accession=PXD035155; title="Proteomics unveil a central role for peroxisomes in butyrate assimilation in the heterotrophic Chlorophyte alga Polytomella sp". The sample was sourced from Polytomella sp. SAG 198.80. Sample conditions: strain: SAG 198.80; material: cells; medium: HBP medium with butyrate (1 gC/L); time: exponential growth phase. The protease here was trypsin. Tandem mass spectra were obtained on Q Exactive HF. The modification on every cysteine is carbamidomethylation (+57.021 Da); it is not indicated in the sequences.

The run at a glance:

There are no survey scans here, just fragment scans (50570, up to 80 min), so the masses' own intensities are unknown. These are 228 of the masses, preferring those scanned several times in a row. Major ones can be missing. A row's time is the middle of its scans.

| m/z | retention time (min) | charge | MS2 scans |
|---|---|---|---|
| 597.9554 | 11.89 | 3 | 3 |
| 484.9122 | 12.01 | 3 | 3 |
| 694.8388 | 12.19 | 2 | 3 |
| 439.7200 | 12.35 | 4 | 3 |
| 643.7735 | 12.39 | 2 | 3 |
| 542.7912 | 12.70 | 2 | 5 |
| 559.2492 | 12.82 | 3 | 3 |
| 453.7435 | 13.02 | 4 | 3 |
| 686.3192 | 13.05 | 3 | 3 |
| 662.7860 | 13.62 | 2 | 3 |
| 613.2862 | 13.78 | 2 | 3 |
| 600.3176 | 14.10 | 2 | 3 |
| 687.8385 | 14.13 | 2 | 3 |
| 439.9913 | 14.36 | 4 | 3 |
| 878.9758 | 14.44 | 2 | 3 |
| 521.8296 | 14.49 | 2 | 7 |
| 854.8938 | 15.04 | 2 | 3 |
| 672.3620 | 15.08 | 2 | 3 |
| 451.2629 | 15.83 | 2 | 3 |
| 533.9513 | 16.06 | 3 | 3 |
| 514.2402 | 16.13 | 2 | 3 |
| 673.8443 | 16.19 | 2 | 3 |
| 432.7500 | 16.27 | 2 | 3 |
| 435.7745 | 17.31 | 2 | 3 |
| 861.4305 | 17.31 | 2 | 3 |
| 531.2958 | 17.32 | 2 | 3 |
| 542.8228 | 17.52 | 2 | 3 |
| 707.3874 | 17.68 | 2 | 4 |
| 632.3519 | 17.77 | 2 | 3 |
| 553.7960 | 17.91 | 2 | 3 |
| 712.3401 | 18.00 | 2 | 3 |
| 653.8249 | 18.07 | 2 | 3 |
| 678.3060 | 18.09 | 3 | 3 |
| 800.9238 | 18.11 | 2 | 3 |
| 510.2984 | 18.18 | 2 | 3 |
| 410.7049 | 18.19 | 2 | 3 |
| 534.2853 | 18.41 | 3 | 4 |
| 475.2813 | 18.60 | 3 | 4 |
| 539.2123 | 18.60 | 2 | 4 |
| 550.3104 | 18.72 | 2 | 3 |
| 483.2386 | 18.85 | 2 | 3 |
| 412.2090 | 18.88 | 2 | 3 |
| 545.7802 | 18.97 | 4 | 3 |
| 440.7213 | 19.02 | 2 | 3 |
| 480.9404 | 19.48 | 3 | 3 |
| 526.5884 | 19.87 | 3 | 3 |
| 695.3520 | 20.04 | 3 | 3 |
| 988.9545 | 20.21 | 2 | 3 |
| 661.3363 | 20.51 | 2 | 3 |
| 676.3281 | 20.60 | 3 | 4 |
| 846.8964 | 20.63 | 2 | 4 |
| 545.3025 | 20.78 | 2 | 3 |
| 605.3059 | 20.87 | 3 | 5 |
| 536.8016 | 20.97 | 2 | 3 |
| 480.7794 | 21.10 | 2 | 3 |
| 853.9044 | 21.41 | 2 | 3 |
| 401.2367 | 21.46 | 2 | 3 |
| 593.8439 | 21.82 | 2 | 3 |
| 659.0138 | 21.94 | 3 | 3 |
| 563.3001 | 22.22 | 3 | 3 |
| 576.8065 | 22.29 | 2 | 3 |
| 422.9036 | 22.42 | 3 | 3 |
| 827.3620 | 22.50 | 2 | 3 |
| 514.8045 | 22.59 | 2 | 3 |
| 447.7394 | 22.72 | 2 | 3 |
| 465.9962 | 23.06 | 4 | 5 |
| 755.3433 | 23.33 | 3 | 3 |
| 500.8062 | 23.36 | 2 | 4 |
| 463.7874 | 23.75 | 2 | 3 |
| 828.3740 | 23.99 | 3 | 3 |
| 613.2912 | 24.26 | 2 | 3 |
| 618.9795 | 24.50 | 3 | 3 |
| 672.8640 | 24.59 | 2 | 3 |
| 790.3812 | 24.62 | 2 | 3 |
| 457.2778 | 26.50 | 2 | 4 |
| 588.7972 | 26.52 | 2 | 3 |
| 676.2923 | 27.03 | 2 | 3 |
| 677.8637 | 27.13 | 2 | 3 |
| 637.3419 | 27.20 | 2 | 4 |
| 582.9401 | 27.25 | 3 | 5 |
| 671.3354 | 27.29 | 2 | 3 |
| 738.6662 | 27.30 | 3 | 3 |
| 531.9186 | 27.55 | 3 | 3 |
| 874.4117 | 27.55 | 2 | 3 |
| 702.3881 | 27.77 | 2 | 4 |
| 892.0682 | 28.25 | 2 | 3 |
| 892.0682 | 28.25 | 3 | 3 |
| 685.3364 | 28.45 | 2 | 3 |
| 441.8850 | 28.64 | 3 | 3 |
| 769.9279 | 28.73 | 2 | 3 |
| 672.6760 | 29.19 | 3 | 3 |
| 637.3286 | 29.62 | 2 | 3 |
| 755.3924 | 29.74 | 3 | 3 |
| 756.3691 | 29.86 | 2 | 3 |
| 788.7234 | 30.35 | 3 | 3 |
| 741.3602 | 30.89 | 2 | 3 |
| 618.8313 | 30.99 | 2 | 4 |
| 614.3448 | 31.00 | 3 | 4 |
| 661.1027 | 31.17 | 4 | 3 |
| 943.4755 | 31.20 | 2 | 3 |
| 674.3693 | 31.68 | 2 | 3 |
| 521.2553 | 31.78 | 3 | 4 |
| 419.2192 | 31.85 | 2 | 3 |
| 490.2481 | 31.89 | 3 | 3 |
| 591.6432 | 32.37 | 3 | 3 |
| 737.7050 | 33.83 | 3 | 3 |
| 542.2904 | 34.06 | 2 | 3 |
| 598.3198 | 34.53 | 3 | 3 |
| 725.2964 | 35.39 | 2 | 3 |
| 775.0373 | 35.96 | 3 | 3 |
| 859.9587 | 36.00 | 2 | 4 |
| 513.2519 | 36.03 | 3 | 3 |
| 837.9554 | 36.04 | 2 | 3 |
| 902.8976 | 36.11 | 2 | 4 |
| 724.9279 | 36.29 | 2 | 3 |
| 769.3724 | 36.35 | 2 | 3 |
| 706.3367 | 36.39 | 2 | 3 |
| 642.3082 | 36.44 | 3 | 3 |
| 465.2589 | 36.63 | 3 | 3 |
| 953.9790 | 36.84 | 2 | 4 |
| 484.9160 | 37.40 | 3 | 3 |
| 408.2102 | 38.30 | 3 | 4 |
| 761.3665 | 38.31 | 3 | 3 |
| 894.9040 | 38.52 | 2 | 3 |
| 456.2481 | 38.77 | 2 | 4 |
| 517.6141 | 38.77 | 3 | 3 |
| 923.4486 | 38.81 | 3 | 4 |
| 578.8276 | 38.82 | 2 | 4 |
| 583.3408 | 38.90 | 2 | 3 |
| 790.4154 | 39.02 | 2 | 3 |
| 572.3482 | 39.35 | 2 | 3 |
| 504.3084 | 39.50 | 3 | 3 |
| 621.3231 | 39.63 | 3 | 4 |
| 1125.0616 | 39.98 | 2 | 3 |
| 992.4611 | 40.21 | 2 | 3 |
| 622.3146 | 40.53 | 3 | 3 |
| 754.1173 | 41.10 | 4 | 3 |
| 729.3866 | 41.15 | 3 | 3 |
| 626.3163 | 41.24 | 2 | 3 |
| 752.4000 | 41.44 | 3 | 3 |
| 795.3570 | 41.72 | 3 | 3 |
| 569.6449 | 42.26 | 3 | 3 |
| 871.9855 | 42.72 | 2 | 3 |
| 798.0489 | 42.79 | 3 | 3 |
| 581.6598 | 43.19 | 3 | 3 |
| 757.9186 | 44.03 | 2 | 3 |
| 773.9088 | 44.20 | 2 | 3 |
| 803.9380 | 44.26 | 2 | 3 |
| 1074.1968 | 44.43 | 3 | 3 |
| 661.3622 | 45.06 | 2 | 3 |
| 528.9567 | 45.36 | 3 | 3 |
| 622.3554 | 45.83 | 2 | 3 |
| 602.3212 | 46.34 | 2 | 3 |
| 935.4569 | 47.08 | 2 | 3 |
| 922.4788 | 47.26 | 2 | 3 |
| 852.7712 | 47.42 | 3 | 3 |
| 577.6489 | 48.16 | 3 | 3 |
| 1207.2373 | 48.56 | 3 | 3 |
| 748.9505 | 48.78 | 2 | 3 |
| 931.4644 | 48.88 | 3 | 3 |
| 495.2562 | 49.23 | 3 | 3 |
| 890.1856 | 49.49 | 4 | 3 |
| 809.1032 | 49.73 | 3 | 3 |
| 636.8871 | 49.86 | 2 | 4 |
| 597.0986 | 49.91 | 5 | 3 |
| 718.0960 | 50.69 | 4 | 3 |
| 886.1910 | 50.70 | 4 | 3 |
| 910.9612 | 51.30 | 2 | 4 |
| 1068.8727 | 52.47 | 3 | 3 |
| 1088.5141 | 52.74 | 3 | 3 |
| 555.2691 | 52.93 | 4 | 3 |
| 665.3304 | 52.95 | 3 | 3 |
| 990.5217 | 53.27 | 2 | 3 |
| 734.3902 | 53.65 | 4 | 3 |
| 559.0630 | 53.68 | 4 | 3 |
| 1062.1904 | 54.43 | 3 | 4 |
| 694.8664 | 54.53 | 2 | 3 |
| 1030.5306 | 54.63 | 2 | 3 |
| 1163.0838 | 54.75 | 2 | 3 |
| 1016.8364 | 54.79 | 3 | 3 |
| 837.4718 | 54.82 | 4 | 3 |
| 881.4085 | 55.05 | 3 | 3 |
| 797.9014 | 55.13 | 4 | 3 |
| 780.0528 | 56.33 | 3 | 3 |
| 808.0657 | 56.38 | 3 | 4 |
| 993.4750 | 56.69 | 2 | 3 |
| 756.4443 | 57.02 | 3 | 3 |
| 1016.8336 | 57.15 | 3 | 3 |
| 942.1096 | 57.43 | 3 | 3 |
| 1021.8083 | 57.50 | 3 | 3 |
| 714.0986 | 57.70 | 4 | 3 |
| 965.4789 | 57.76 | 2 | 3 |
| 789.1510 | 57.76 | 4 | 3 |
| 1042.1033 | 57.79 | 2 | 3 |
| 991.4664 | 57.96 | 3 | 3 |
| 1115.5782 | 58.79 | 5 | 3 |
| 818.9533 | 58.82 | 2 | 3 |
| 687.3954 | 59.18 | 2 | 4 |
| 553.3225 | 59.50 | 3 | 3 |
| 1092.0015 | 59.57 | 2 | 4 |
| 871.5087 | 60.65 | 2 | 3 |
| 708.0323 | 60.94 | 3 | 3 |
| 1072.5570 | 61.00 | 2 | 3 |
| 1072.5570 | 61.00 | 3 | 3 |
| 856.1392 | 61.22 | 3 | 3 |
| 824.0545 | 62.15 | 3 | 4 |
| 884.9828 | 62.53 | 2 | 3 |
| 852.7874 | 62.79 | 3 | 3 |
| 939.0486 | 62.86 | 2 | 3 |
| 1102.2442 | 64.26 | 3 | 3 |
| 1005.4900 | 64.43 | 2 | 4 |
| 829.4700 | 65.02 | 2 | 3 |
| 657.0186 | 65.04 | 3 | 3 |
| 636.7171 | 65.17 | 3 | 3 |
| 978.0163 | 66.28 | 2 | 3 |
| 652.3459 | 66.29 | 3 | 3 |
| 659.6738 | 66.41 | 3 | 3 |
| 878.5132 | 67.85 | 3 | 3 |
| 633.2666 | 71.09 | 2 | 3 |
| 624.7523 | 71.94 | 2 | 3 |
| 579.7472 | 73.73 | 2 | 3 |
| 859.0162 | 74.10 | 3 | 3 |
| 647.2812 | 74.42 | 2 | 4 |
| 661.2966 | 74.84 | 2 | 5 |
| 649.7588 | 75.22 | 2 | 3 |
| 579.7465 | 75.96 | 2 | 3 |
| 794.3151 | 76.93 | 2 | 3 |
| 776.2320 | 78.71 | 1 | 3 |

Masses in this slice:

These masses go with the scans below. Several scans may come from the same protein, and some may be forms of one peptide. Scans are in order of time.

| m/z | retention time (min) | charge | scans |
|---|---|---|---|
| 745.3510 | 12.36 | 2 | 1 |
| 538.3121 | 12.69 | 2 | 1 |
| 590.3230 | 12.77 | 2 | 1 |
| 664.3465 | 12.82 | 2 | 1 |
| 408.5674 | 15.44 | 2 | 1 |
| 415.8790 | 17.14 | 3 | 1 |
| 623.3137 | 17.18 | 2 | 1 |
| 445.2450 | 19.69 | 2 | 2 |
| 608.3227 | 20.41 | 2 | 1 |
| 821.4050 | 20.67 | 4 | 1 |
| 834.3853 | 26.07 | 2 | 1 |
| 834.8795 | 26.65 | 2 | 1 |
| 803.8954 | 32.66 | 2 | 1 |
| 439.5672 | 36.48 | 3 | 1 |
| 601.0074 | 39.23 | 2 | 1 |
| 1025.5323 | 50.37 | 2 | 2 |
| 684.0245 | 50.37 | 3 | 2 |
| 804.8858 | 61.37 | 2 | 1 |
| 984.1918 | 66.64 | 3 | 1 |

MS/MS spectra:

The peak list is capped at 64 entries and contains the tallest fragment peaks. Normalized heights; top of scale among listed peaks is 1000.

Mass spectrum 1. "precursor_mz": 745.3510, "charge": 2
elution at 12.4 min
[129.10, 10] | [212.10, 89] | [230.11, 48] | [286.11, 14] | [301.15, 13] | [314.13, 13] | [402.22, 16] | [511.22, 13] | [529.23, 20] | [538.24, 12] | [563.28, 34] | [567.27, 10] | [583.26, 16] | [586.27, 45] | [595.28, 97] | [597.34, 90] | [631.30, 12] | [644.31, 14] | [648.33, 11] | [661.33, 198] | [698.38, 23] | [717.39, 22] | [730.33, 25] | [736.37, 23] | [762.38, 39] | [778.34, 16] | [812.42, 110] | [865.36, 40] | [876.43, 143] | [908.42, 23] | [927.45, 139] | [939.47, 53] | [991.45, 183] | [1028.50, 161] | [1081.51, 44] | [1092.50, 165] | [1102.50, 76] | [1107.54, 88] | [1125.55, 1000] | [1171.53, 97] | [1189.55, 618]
Proposed peptide: ASAAPTDNTPLM(ox)ER (prob. 99%)
Protein: oligopeptidase A (PPAR00522_LOCUS4570, A0A7S0UST3, Polytomella parva)
Fragment assignments:
1125.55	y(10)-CH4SO
1189.55	y(10)
661.33	y(5)
991.45	y(8)
1092.50	y(9)
1028.50	y(9)-CH4SO
876.43	y(7)
927.45	y(8)-CH4SO
812.42	y(7)-CH4SO
1171.53	y(10)-H2O
595.28	y(10)++
597.34	y(5)-CH4SO
212.10	b(3)-H2O
230.11	b(3)
586.27	y(10)-H2O++
762.38	y(6)
563.28	y(10)-CH4SO++
698.38	y(6)-CH4SO
908.42	b(10)-H2O
529.23	int(PTDNT)
644.31	y(5)-NH3
314.13	int(PTD)
301.15	b(4)
538.24	y(9)-NH3++

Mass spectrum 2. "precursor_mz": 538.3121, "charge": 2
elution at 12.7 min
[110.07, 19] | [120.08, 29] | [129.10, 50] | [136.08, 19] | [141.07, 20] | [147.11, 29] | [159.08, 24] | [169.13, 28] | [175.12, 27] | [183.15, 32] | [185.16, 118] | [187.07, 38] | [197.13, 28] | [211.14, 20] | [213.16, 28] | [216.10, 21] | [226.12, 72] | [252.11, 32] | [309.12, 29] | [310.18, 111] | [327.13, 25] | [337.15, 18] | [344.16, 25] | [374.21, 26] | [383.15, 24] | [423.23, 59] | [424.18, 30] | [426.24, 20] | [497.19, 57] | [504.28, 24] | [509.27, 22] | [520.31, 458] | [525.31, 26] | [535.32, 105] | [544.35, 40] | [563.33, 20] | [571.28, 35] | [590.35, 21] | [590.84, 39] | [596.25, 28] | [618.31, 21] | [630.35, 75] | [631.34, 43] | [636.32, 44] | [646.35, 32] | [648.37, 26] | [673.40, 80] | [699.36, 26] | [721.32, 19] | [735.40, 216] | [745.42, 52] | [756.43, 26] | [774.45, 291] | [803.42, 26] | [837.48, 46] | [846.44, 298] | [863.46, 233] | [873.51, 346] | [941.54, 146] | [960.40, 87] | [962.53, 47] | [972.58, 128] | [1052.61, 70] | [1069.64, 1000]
Proposed peptide: LVQSQPIYK (prob. 99%)
Protein: oligopeptidase A (PPAR00522_LOCUS4570, A0A7S0UST3, Polytomella parva)
Fragment assignments:
520.31	y(4)
846.44	y(7)-NH3
863.46	y(7)
735.40	y(6)
185.16	a(2)
310.18	y(2)
423.23	y(7)-H2O++
129.10	y(1)-H2O
962.53	y(8)
631.34	y(5)-NH3
147.11	y(1)
213.16	b(2)
374.21	int(PIY)
648.37	y(5)
344.16	int(QSQ)
426.24	int(SQPI)
136.08	imm Y
Likely interfering peptide: ADEPQPVVTEQIRK [z=3] - b(2) 187.07, y(4) 544.35, y(5) 673.40, y(6) 774.45, y(7) 873.51, y(8) 972.58, y(9) 1069.64

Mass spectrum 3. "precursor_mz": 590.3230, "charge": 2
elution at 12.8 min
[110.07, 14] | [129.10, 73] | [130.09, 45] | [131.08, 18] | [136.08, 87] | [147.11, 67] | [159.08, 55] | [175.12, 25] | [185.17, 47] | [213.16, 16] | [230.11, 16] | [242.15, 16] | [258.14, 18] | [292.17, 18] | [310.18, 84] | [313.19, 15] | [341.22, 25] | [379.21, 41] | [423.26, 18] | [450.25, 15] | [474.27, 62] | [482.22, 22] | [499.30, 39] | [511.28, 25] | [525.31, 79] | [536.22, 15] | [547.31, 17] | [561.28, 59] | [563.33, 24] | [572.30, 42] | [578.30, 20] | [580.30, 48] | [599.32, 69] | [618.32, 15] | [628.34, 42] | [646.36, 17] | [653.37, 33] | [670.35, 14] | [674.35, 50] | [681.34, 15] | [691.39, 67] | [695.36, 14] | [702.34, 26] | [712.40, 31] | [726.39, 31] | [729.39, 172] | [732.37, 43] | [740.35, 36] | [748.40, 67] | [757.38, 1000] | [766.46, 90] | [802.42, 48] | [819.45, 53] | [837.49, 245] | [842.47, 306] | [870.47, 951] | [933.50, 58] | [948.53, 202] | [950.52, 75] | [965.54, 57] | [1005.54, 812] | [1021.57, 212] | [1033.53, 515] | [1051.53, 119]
Proposed peptide: SAALREELYK (prob. 99%)
Protein: oligopeptidase A (PPAR00522_LOCUS4570, A0A7S0UST3, Polytomella parva)
Fragment assignments:
757.38	b(7)
870.47	b(8)
1005.54	a(9)
1033.53	b(9)
842.47	a(8)
1021.57	y(8)
729.39	a(7)
136.08	imm Y
310.18	y(2)
129.10	y(1)-H2O
147.11	y(1)
933.50	y(7)-NH3
130.09	y(1)-NH3
628.34	b(6)
499.30	b(5)
740.35	b(7)-NH3
511.28	y(8)++
131.08	a(2)
423.26	y(3)
292.17	y(2)-H2O
230.11	b(3)
681.34	y(5)

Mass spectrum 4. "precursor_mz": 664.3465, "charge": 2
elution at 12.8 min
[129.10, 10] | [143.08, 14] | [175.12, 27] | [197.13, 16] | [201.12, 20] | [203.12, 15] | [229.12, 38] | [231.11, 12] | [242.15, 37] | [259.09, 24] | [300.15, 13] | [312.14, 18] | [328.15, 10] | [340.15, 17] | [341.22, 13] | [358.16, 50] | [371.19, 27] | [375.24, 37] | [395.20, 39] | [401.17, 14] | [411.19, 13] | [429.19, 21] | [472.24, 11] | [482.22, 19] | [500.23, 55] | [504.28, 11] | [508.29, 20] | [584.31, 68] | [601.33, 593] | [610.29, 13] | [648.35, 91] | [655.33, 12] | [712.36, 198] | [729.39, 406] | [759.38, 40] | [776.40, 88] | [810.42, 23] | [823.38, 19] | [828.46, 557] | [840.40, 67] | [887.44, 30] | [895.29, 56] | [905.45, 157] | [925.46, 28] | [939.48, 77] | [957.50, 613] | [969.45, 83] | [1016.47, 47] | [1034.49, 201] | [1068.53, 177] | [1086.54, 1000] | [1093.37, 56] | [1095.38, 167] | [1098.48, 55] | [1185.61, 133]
Proposed peptide: AAVEEVQPETVR (prob. 99%)
Protein: oligopeptidase A (PPAR00522_LOCUS4570, A0A7S0UST3, Polytomella parva)
Fragment assignments:
1086.54	y(9)
957.50	y(8)
601.33	y(5)
828.46	y(7)
729.39	y(6)
712.36	y(6)-NH3
1068.53	y(9)-H2O
1185.61	y(10)
939.48	y(8)-H2O
584.31	y(5)-NH3
500.23	b(5)
358.16	int(VEE)
229.12	int(VE)
375.24	y(3)
242.15	b(3)
371.19	b(4)
175.12	y(1)
259.09	int(EE)
201.12	int(TV)
482.22	b(5)-H2O
340.15	int(VEE-H2O)
143.08	b(2)
300.15	int(AVE)
472.24	a(5)
504.28	y(4)
328.15	int(PET)
Likely interfering peptide: AGVEEQGM(ox)IGYR [z=2] - y(3) 395.20, y(4) 508.29, y(7) 840.40, y(8) 969.45, y(9) 1098.48

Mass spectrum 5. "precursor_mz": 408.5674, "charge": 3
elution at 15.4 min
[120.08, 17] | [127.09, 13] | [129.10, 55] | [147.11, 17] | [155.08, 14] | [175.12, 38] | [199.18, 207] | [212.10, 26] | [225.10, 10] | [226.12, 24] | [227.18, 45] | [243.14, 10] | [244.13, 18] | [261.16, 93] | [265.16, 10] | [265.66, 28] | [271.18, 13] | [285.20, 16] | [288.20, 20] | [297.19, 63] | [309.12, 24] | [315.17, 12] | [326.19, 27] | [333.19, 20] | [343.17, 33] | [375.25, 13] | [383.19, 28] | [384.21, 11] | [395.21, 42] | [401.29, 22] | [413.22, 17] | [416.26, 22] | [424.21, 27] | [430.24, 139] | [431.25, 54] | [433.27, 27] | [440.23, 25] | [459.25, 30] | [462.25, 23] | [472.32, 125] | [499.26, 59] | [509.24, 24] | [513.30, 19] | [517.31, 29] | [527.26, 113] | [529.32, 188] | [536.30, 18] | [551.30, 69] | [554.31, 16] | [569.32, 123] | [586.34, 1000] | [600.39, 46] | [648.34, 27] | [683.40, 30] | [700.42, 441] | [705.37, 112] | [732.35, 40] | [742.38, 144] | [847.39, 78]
Proposed peptide: GREPSPQALLR (prob. 90%)
Protein: oligopeptidase A (PPAR00522_LOCUS4570, A0A7S0UST3, Polytomella parva)
Fragment assignments:
472.32	y(4)
527.26	b(5)
499.26	a(5)
600.39	y(5)
175.12	y(1)
343.17	b(3)
212.10	b(4)-NH3++
440.23	b(4)
509.24	b(5)-H2O
401.29	y(3)
288.20	y(2)
271.18	y(2)-NH3
315.17	a(3)

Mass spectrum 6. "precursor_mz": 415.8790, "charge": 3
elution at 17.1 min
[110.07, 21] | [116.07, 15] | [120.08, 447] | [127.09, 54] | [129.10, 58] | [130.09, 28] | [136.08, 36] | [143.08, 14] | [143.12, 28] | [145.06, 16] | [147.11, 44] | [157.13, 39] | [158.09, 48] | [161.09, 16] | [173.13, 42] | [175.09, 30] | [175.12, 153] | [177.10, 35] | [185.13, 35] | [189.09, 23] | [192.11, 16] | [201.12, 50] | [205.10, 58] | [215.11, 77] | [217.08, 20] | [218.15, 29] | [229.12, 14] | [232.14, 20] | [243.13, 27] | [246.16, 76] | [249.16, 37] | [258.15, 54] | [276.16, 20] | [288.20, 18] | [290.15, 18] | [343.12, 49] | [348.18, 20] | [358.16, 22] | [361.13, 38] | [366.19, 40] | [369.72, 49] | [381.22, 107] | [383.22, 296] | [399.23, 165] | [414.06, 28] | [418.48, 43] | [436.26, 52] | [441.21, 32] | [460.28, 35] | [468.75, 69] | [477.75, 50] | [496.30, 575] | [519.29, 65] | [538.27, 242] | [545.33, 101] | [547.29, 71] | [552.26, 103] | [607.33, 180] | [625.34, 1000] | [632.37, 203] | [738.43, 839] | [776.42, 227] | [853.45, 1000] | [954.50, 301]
Proposed peptide: FGSTDLELHAR (prob. 99%)
Protein: oligopeptidase A (PPAR00522_LOCUS4570, A0A7S0UST3, Polytomella parva)
Fragment assignments:
625.34	y(5)
853.45	y(7)
738.43	y(6)
496.30	y(4)
120.08	imm F
954.50	y(8)
383.22	y(3)
607.33	y(5)-H2O
175.12	y(1)
246.16	y(2)
468.75	y(8)-H2O++
205.10	b(2)
201.12	int(DL-CO)
477.75	y(8)++
369.72	y(6)++
158.09	y(1)-NH3
366.19	y(3)-NH3
361.13	int(GSTD)
177.10	a(2)
243.13	int(LE)
189.09	int(ST)
110.07	imm H
217.08	int(TD)
161.09	int(ST-CO)
192.11	y(3)++
145.06	int(GS)
229.12	int(DL)

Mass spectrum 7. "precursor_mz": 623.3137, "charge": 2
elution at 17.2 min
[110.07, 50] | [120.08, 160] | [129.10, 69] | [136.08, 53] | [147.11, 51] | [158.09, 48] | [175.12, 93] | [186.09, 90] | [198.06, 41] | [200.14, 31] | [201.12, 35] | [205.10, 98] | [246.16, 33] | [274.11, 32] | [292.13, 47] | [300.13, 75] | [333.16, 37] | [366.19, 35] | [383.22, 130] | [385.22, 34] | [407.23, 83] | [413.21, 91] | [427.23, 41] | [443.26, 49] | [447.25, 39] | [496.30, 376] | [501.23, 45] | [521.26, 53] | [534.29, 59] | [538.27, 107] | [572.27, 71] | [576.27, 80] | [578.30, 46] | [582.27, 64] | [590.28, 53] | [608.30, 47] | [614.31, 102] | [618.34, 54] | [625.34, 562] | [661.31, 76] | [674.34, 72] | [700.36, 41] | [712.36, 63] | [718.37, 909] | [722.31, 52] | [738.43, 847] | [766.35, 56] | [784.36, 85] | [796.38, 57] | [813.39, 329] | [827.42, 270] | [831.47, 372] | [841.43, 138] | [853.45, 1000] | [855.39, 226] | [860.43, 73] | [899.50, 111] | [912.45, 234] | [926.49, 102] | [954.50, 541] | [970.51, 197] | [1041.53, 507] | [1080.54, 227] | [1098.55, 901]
The same neutral mass as scan 6, in a different charge state and at about the same time. Shared peaks include that scan's y(1), y(2), y(3), y(4), y(5), y(6), y(7) and y(8).
Proposed peptide: FGSTDLELHAR (prob. 99%)
Protein: oligopeptidase A (PPAR00522_LOCUS4570, A0A7S0UST3, Polytomella parva)
Fragment assignments:
853.45	y(7)
1098.55	y(10)
738.43	y(6)
625.34	y(5)
954.50	y(8)
1041.53	y(9)
496.30	y(4)
1080.54	y(10)-H2O
120.08	imm F
383.22	y(3)
614.31	precursor-H2O++
205.10	b(2)
175.12	y(1)
110.07	imm H
158.09	y(1)-NH3
292.13	b(3)
427.23	y(7)++
366.19	y(3)-NH3
246.16	y(2)

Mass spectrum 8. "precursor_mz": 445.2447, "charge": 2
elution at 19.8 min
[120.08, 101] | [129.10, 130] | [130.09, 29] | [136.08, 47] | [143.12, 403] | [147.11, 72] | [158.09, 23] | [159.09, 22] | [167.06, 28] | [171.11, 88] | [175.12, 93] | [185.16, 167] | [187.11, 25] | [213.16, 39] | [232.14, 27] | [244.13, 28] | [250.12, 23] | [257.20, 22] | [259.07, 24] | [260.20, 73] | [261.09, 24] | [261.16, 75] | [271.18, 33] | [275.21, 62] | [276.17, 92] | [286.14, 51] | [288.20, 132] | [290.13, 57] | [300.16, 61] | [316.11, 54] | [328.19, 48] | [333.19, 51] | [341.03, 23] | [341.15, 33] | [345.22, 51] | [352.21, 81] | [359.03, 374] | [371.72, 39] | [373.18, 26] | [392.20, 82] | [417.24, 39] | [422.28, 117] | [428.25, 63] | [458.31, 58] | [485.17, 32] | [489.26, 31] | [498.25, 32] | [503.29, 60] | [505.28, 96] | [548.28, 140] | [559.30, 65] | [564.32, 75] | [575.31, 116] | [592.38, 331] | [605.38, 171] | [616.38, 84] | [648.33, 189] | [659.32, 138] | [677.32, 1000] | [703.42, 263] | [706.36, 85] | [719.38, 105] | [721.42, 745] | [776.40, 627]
Proposed peptide: IVEMELR (prob. 50%); alternatively IVEMEIR (prob. 50%)
Protein: oligopeptidase A (PPAR00522_LOCUS4570, A0A7S0UST3, Polytomella parva)
Fragment assignments (first sequence):
677.32	y(5)
776.40	y(6)
185.16	a(2)
548.28	y(4)
659.32	y(5)-H2O
288.20	y(2)
175.12	y(1)
417.24	y(3)
213.16	b(2)
271.18	y(2)-NH3
158.09	y(1)-NH3

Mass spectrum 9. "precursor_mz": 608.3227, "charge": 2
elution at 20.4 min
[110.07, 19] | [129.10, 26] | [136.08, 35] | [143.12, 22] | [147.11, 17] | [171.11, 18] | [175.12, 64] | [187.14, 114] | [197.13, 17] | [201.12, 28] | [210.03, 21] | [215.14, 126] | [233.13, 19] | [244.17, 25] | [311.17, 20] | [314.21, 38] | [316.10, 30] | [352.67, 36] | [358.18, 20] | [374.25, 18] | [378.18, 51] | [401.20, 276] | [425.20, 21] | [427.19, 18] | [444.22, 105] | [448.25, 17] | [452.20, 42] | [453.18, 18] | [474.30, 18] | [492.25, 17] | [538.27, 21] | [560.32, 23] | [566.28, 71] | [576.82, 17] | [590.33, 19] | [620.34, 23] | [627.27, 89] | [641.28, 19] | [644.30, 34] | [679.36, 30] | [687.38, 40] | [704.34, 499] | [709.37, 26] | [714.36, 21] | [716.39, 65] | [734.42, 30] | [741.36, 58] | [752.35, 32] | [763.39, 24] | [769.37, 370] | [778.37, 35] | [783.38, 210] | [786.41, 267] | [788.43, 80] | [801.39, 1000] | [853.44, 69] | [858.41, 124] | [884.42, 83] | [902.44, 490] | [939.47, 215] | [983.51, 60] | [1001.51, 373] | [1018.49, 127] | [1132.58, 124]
Proposed peptide: TLVTPPYPGDR (prob. 99%)
Protein: oligopeptidase A (PPAR00522_LOCUS4570, A0A7S0UST3, Polytomella parva)
Fragment assignments:
801.39	y(7)
704.34	y(6)
902.44	y(8)
1001.51	y(9)
401.20	y(7)++
783.38	y(7)-H2O
215.14	b(2)
187.14	a(2)
444.22	y(4)
627.27	int(PPYPGD)
884.42	y(8)-H2O
175.12	y(1)
314.21	b(3)
352.67	y(6)++
136.08	imm Y
201.12	int(VT)
358.18	int(PPY)
427.19	y(4)-NH3
492.25	y(9)-H2O++
197.13	b(2)-H2O

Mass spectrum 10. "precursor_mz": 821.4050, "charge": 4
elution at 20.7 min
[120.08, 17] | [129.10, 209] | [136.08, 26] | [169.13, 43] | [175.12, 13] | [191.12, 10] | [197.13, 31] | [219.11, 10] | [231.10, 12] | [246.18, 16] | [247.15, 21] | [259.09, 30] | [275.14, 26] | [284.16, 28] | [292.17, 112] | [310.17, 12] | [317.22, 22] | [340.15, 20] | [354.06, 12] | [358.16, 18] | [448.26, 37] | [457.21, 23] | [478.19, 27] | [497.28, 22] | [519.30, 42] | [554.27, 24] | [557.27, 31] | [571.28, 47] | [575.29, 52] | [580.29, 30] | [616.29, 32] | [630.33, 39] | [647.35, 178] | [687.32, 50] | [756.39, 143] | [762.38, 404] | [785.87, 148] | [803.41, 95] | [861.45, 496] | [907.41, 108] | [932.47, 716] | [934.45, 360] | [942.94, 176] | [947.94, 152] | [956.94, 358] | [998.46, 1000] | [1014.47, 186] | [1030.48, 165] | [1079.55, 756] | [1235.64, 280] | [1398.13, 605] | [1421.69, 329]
Proposed peptide: YKPVSGTEGKEEGEGKGQGEGVFAVDQAMAVK (prob. 90%)
Protein: oligopeptidase A (PPAR00522_LOCUS4570, A0A7S0UST3, Polytomella parva)
Fragment assignments:
1079.55	y(10)
932.47	y(9)
1398.13	y(28)++
861.45	y(8)
762.38	y(7)
1421.69	y(14)
1235.64	y(12)
129.10	y(1)-H2O
647.35	y(6)
292.17	b(2)
169.13	int(PV-CO)
519.30	y(5)
630.33	y(6)-NH3
448.26	y(4)
197.13	int(PV)
259.09	int(EE)
580.29	b(11)-NH3++
284.16	int(PVS)
275.14	b(2)-NH3
136.08	imm Y
317.22	y(3)
247.15	int(VF)
120.08	imm F
246.18	y(2)
231.10	int(TE)

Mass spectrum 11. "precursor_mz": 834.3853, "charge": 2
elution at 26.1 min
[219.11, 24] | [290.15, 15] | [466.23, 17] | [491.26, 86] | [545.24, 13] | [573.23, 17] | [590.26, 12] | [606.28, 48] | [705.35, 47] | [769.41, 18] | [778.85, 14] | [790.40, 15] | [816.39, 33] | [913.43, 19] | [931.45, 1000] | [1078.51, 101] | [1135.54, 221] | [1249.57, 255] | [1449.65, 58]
Proposed peptide: FAAENGFPEVDASTGR (prob. 99%)
Protein: oligopeptidase A (PPAR00522_LOCUS4570, A0A7S0UST3, Polytomella parva)
Fragment assignments:
931.45	y(9)
1249.57	y(12)
1135.54	y(11)
1078.51	y(10)
491.26	y(5)
1449.65	y(14)
606.28	y(6)
705.35	y(7)
816.39	y(8)-H2O
219.11	b(2)
913.43	y(9)-H2O
573.23	b(6)-NH3
466.23	y(9)++
290.15	b(3)
590.26	b(6)

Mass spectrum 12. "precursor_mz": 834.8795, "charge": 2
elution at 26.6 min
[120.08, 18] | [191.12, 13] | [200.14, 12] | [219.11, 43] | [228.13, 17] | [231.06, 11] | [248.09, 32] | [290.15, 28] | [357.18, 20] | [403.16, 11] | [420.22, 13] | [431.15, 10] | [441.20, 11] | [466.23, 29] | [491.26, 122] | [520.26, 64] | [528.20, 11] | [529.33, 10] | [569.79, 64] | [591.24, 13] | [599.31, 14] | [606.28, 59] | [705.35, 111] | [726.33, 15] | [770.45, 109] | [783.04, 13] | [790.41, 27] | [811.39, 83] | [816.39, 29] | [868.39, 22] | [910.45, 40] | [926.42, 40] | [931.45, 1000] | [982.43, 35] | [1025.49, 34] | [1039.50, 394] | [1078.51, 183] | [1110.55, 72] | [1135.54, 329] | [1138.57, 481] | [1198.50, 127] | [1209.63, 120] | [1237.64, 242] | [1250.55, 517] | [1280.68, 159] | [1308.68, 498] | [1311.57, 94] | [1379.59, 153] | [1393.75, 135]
Relative to scan 11, this peptide measures about 0.99 Da heavier. Recurring here: that scan's b(3), y(5), y(6), y(7), y(9), y(9)++, y(10) and y(11). Shifted by that mass: scan 11's b(6) to 591.24, y(12) to 1250.55.
Proposed peptide: FAAEN(deam)GFPEVDASTGR (prob. 99%)
Protein: oligopeptidase A (PPAR00522_LOCUS4570, A0A7S0UST3, Polytomella parva)
Fragment assignments:
931.45	y(9)
1250.55	y(12)
1135.54	y(11)
1078.51	y(10)
1379.59	y(13)
491.26	y(5)
705.35	y(7)
606.28	y(6)
219.11	b(2)
466.23	y(9)++
290.15	b(3)
120.08	imm F
591.24	b(6)
191.12	a(2)
420.22	y(4)
441.20	int(PEVD)

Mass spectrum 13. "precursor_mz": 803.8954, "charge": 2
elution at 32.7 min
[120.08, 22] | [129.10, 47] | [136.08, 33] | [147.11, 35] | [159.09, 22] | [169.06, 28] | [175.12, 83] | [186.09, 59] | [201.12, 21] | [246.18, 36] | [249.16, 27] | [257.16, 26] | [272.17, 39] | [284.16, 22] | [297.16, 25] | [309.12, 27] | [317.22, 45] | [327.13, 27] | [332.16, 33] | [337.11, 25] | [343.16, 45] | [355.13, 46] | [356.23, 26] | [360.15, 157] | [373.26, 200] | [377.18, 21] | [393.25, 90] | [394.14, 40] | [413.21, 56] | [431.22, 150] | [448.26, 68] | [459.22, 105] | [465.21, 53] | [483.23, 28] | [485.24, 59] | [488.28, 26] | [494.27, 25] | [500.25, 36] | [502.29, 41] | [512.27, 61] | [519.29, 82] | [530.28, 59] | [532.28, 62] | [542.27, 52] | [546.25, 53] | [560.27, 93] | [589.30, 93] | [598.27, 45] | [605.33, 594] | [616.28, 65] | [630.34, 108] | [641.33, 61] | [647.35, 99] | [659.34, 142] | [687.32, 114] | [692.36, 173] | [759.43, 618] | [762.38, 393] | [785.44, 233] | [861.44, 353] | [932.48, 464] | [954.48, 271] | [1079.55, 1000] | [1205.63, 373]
Against scan 10, the neutral mass is about 1675.81 Da lighter. The peaks in common include scan 10's y(3), y(4), y(5), y(6), y(7), y(8), y(9) and y(10).
Proposed peptide: GQGEGVFAVDQAMAVK (prob. 99%)
Protein: oligopeptidase A (PPAR00522_LOCUS4570, A0A7S0UST3, Polytomella parva)
Fragment assignments:
1079.55	y(10)
932.48	y(9)
762.38	y(7)
861.44	y(8)
431.22	y(8)++
630.34	y(6)-NH3
647.35	y(6)
519.29	y(5)
448.26	y(4)
186.09	b(2)
129.10	y(1)-H2O
355.13	b(4)-NH3
317.22	y(3)
343.16	int(VDQ)
246.18	y(2)
147.11	y(1)
169.06	b(2)-NH3
120.08	imm F

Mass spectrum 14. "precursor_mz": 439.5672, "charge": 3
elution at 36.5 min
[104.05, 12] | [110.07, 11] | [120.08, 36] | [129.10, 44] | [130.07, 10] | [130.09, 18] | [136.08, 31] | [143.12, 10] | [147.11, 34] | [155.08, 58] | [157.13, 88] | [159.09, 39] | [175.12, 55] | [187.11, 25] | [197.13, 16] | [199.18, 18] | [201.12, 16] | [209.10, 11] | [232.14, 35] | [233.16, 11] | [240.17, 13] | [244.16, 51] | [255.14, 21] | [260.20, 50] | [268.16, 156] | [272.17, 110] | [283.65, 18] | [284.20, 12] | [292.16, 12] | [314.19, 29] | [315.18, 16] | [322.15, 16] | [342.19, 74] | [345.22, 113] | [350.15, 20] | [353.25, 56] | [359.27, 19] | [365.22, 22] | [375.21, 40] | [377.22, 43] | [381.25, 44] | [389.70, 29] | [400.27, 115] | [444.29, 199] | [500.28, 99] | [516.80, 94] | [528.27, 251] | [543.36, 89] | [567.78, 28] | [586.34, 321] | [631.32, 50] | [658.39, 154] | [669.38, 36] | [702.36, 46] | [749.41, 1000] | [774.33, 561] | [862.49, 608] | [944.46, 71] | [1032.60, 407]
Proposed peptide: RGGAWMDVVLGR (prob. 99%)
Protein: oligopeptidase A (PPAR00522_LOCUS4570, A0A7S0UST3, Polytomella parva)
Fragment assignments:
774.33	b(7)
528.27	b(5)
444.29	y(4)
658.39	y(6)
345.22	y(3)
543.36	y(5)
342.19	b(4)
175.12	y(1)
159.09	imm W
232.14	y(2)
314.19	a(4)
104.05	imm M
Likely interfering peptide: AIPGLIYWKPR [z=3] - y(2) 272.17, y(3) 400.27, y(4) 586.34, y(5) 749.41, y(6) 862.49, y(8) 1032.60

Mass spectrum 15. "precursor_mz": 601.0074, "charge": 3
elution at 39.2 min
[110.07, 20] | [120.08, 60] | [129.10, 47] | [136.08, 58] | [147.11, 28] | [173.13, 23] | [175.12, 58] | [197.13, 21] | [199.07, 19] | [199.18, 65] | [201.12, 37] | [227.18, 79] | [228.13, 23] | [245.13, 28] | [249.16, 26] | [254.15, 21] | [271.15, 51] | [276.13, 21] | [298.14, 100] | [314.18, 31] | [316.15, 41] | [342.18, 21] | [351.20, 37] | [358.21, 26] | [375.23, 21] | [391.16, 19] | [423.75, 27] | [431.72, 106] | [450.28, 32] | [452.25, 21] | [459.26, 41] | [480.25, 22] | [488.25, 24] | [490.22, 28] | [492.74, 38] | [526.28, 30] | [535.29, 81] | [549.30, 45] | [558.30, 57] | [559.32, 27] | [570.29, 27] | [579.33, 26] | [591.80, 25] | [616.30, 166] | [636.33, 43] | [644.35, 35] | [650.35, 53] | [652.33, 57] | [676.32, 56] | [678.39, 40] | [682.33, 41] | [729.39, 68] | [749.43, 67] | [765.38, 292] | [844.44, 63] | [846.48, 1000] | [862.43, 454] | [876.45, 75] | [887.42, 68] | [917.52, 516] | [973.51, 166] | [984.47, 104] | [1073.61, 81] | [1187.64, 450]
Proposed peptide: DTVLALGGGVAPAEVFKR with an M+1 precursor (prob. 99%)
Protein: oligopeptidase A (PPAR00522_LOCUS4570, A0A7S0UST3, Polytomella parva)
Fragment assignments:
846.48	y(7)
917.52	y(8)
298.14	b(3)-H2O
1073.61	y(10)
749.43	y(6)
120.08	imm F
175.12	y(1)
316.15	b(3)
459.26	y(8)++
678.39	y(5)
201.12	int(TV)
450.28	y(3)
423.75	y(7)++
228.13	int(LGG)
173.13	int(TV-CO)
199.07	b(2)-H2O

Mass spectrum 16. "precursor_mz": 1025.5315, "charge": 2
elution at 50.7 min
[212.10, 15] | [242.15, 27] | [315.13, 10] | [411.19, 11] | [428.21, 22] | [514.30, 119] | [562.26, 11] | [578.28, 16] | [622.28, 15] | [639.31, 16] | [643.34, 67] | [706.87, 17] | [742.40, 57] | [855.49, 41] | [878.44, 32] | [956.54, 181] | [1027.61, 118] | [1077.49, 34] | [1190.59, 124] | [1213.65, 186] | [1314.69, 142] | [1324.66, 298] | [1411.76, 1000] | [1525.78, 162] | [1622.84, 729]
Proposed peptide: LQADPNPTWATLVEPLER (prob. 99%)
Protein: oligopeptidase A (PPAR00522_LOCUS4570, A0A7S0UST3, Polytomella parva)
Fragment assignments:
1411.76	y(12)
1622.84	y(14)
1213.65	y(10)
956.54	y(8)
1525.78	y(13)
1314.69	y(11)
514.30	y(4)
643.34	y(5)
742.40	y(6)
855.49	y(7)
1077.49	b(10)-NH3
242.15	b(2)
428.21	b(4)
639.31	b(6)
212.10	int(PN)
622.28	b(6)-NH3
411.19	b(4)-NH3
315.13	int(QAD)

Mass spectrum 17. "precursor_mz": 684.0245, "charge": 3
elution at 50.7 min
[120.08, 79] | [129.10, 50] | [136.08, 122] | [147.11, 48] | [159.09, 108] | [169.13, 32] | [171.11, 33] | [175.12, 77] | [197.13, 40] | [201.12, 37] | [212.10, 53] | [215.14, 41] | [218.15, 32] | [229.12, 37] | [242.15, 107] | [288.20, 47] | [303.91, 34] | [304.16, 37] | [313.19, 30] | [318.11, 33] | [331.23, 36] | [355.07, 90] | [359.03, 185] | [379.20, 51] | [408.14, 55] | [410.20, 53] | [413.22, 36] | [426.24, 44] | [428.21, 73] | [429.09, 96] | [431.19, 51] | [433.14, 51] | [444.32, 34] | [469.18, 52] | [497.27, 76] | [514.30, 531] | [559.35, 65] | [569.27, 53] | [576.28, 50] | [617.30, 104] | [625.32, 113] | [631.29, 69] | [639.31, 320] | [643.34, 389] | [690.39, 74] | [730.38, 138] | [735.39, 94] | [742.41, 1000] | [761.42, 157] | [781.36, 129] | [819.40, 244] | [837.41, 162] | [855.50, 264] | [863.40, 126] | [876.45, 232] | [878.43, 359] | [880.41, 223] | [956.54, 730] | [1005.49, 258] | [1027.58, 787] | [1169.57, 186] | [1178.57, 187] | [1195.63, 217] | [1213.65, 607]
Same neutral mass as scan 16, in a different charge state and at about the same time. Shared peaks include that scan's b(4), b(6), y(4), y(5), y(6), y(7), y(8) and y(10).
Proposed peptide: LQADPNPTWATLVEPLER (prob. 99%)
Protein: oligopeptidase A (PPAR00522_LOCUS4570, A0A7S0UST3, Polytomella parva)
Fragment assignments:
742.41	y(6)
1027.58	y(9)
956.54	y(8)
1213.65	y(10)
514.30	y(4)
643.34	y(5)
639.31	b(6)
855.50	y(7)
1005.49	b(9)-H2O
819.40	b(8)-H2O
1195.63	y(10)-H2O
837.41	b(8)
625.32	y(5)-H2O
159.09	imm W
242.15	b(2)
175.12	y(1)
497.27	y(4)-NH3
428.21	b(4)
410.20	b(4)-H2O
212.10	int(PN)
215.14	int(TL)
197.13	int(TL-H2O)
229.12	int(VE)
201.12	int(VE-CO)
304.16	y(2)
313.19	b(3)

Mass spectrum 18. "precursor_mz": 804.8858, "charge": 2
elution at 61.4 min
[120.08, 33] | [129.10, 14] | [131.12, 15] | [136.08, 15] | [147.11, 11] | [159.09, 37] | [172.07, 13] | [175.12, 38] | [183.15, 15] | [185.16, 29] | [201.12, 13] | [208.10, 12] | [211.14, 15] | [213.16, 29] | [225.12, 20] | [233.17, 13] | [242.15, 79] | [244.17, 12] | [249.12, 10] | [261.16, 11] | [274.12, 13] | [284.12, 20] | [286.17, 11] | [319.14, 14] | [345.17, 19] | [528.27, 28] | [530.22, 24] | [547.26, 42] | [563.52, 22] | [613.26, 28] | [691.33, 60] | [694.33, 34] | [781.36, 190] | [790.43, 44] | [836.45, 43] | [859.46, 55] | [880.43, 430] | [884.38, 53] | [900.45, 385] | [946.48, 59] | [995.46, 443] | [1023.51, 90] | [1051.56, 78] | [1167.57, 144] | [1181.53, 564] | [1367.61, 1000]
Proposed peptide: LQWWDVSFWADR (prob. 99%)
Protein: oligopeptidase A (PPAR00522_LOCUS4570, A0A7S0UST3, Polytomella parva)
Fragment assignments:
1367.61	y(10)
1181.53	y(9)
995.46	y(8)
880.43	y(7)
781.36	y(6)
242.15	b(2)
547.26	y(4)
175.12	y(1)
159.09	imm W
694.33	y(5)
120.08	imm F
225.12	b(2)-NH3

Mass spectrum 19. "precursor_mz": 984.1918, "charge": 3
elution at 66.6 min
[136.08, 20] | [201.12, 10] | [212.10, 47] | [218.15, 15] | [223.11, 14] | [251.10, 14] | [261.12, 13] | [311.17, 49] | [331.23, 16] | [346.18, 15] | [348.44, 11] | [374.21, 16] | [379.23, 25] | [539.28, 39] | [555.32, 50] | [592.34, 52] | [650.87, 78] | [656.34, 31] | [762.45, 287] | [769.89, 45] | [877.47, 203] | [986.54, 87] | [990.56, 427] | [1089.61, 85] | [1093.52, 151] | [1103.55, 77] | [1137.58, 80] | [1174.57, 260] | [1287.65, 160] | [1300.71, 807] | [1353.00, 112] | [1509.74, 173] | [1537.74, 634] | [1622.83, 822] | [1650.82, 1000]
Proposed peptide: YSISDEELRPYLALPNVLDGLFNLAK (prob. 90%)
Protein: oligopeptidase A (PPAR00522_LOCUS4570, A0A7S0UST3, Polytomella parva)
Fragment assignments:
1650.82	b(14)
1622.83	a(14)
1300.71	y(12)
1537.74	b(13)
990.56	y(9)
762.45	y(7)
877.47	y(8)
1093.52	b(9)
1089.61	y(10)
650.87	y(12)++
592.34	y(5)
311.17	int(PNV)
212.10	int(PN)
539.28	int(PNVLD)
136.08	imm Y
331.23	y(3)
374.21	int(PYL)
346.18	b(3)-H2O
218.15	y(2)
251.10	b(2)
223.11	a(2)
261.12	int(PY)
201.12	y(2)-NH3

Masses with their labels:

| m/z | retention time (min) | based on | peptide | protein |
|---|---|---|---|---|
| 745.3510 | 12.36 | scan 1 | ASAAPTDNTPLM(ox)ER | oligopeptidase A (A0A7S0UST3) |
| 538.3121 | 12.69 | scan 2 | LVQSQPIYK | oligopeptidase A (A0A7S0UST3) |
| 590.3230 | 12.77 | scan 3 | SAALREELYK | oligopeptidase A (A0A7S0UST3) |
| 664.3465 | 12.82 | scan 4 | AAVEEVQPETVR | oligopeptidase A (A0A7S0UST3) |
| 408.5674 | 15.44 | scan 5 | GREPSPQALLR | oligopeptidase A (A0A7S0UST3) |
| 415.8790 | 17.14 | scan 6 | FGSTDLELHAR | oligopeptidase A (A0A7S0UST3) |
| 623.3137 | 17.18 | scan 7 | FGSTDLELHAR | oligopeptidase A (A0A7S0UST3) |
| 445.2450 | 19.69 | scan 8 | IVEMELR (I or L uncertain) | oligopeptidase A (A0A7S0UST3) |
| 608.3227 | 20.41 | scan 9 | TLVTPPYPGDR | oligopeptidase A (A0A7S0UST3) |
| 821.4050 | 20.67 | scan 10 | YKPVSGTEGKEEGEGKGQGEGVFAVDQAMAVK | oligopeptidase A (A0A7S0UST3) |
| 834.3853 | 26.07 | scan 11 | FAAENGFPEVDASTGR | oligopeptidase A (A0A7S0UST3) |
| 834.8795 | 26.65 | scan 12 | FAAEN(deam)GFPEVDASTGR | oligopeptidase A (A0A7S0UST3) |
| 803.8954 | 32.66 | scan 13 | GQGEGVFAVDQAMAVK | oligopeptidase A (A0A7S0UST3) |
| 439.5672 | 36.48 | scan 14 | RGGAWMDVVLGR | oligopeptidase A (A0A7S0UST3) |
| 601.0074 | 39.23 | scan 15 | DTVLALGGGVAPAEVFKR with an M+1 precursor | oligopeptidase A (A0A7S0UST3) |
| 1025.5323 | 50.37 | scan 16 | LQADPNPTWATLVEPLER | oligopeptidase A (A0A7S0UST3) |
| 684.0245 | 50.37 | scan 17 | LQADPNPTWATLVEPLER | oligopeptidase A (A0A7S0UST3) |
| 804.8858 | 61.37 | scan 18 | LQWWDVSFWADR | oligopeptidase A (A0A7S0UST3) |
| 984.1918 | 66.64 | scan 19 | YSISDEELRPYLALPNVLDGLFNLAK | oligopeptidase A (A0A7S0UST3) |

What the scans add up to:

- Scans 1, 2, 3, 4, 5, 6, 7, 8, 9, 10, 11, 12, 13, 14, 15, 16, 17, 18 and 19: 16 peptides of oligopeptidase A (PPAR00522_LOCUS4570, A0A7S0UST3, Polytomella parva). These scans cover residues 126-143, 169-180, 185-193, 214-220, 320-329, 335-348, 405-420, 423-434, 440-465, 513-524, 652-705, 759-776 and 779-789 of its 800 residues.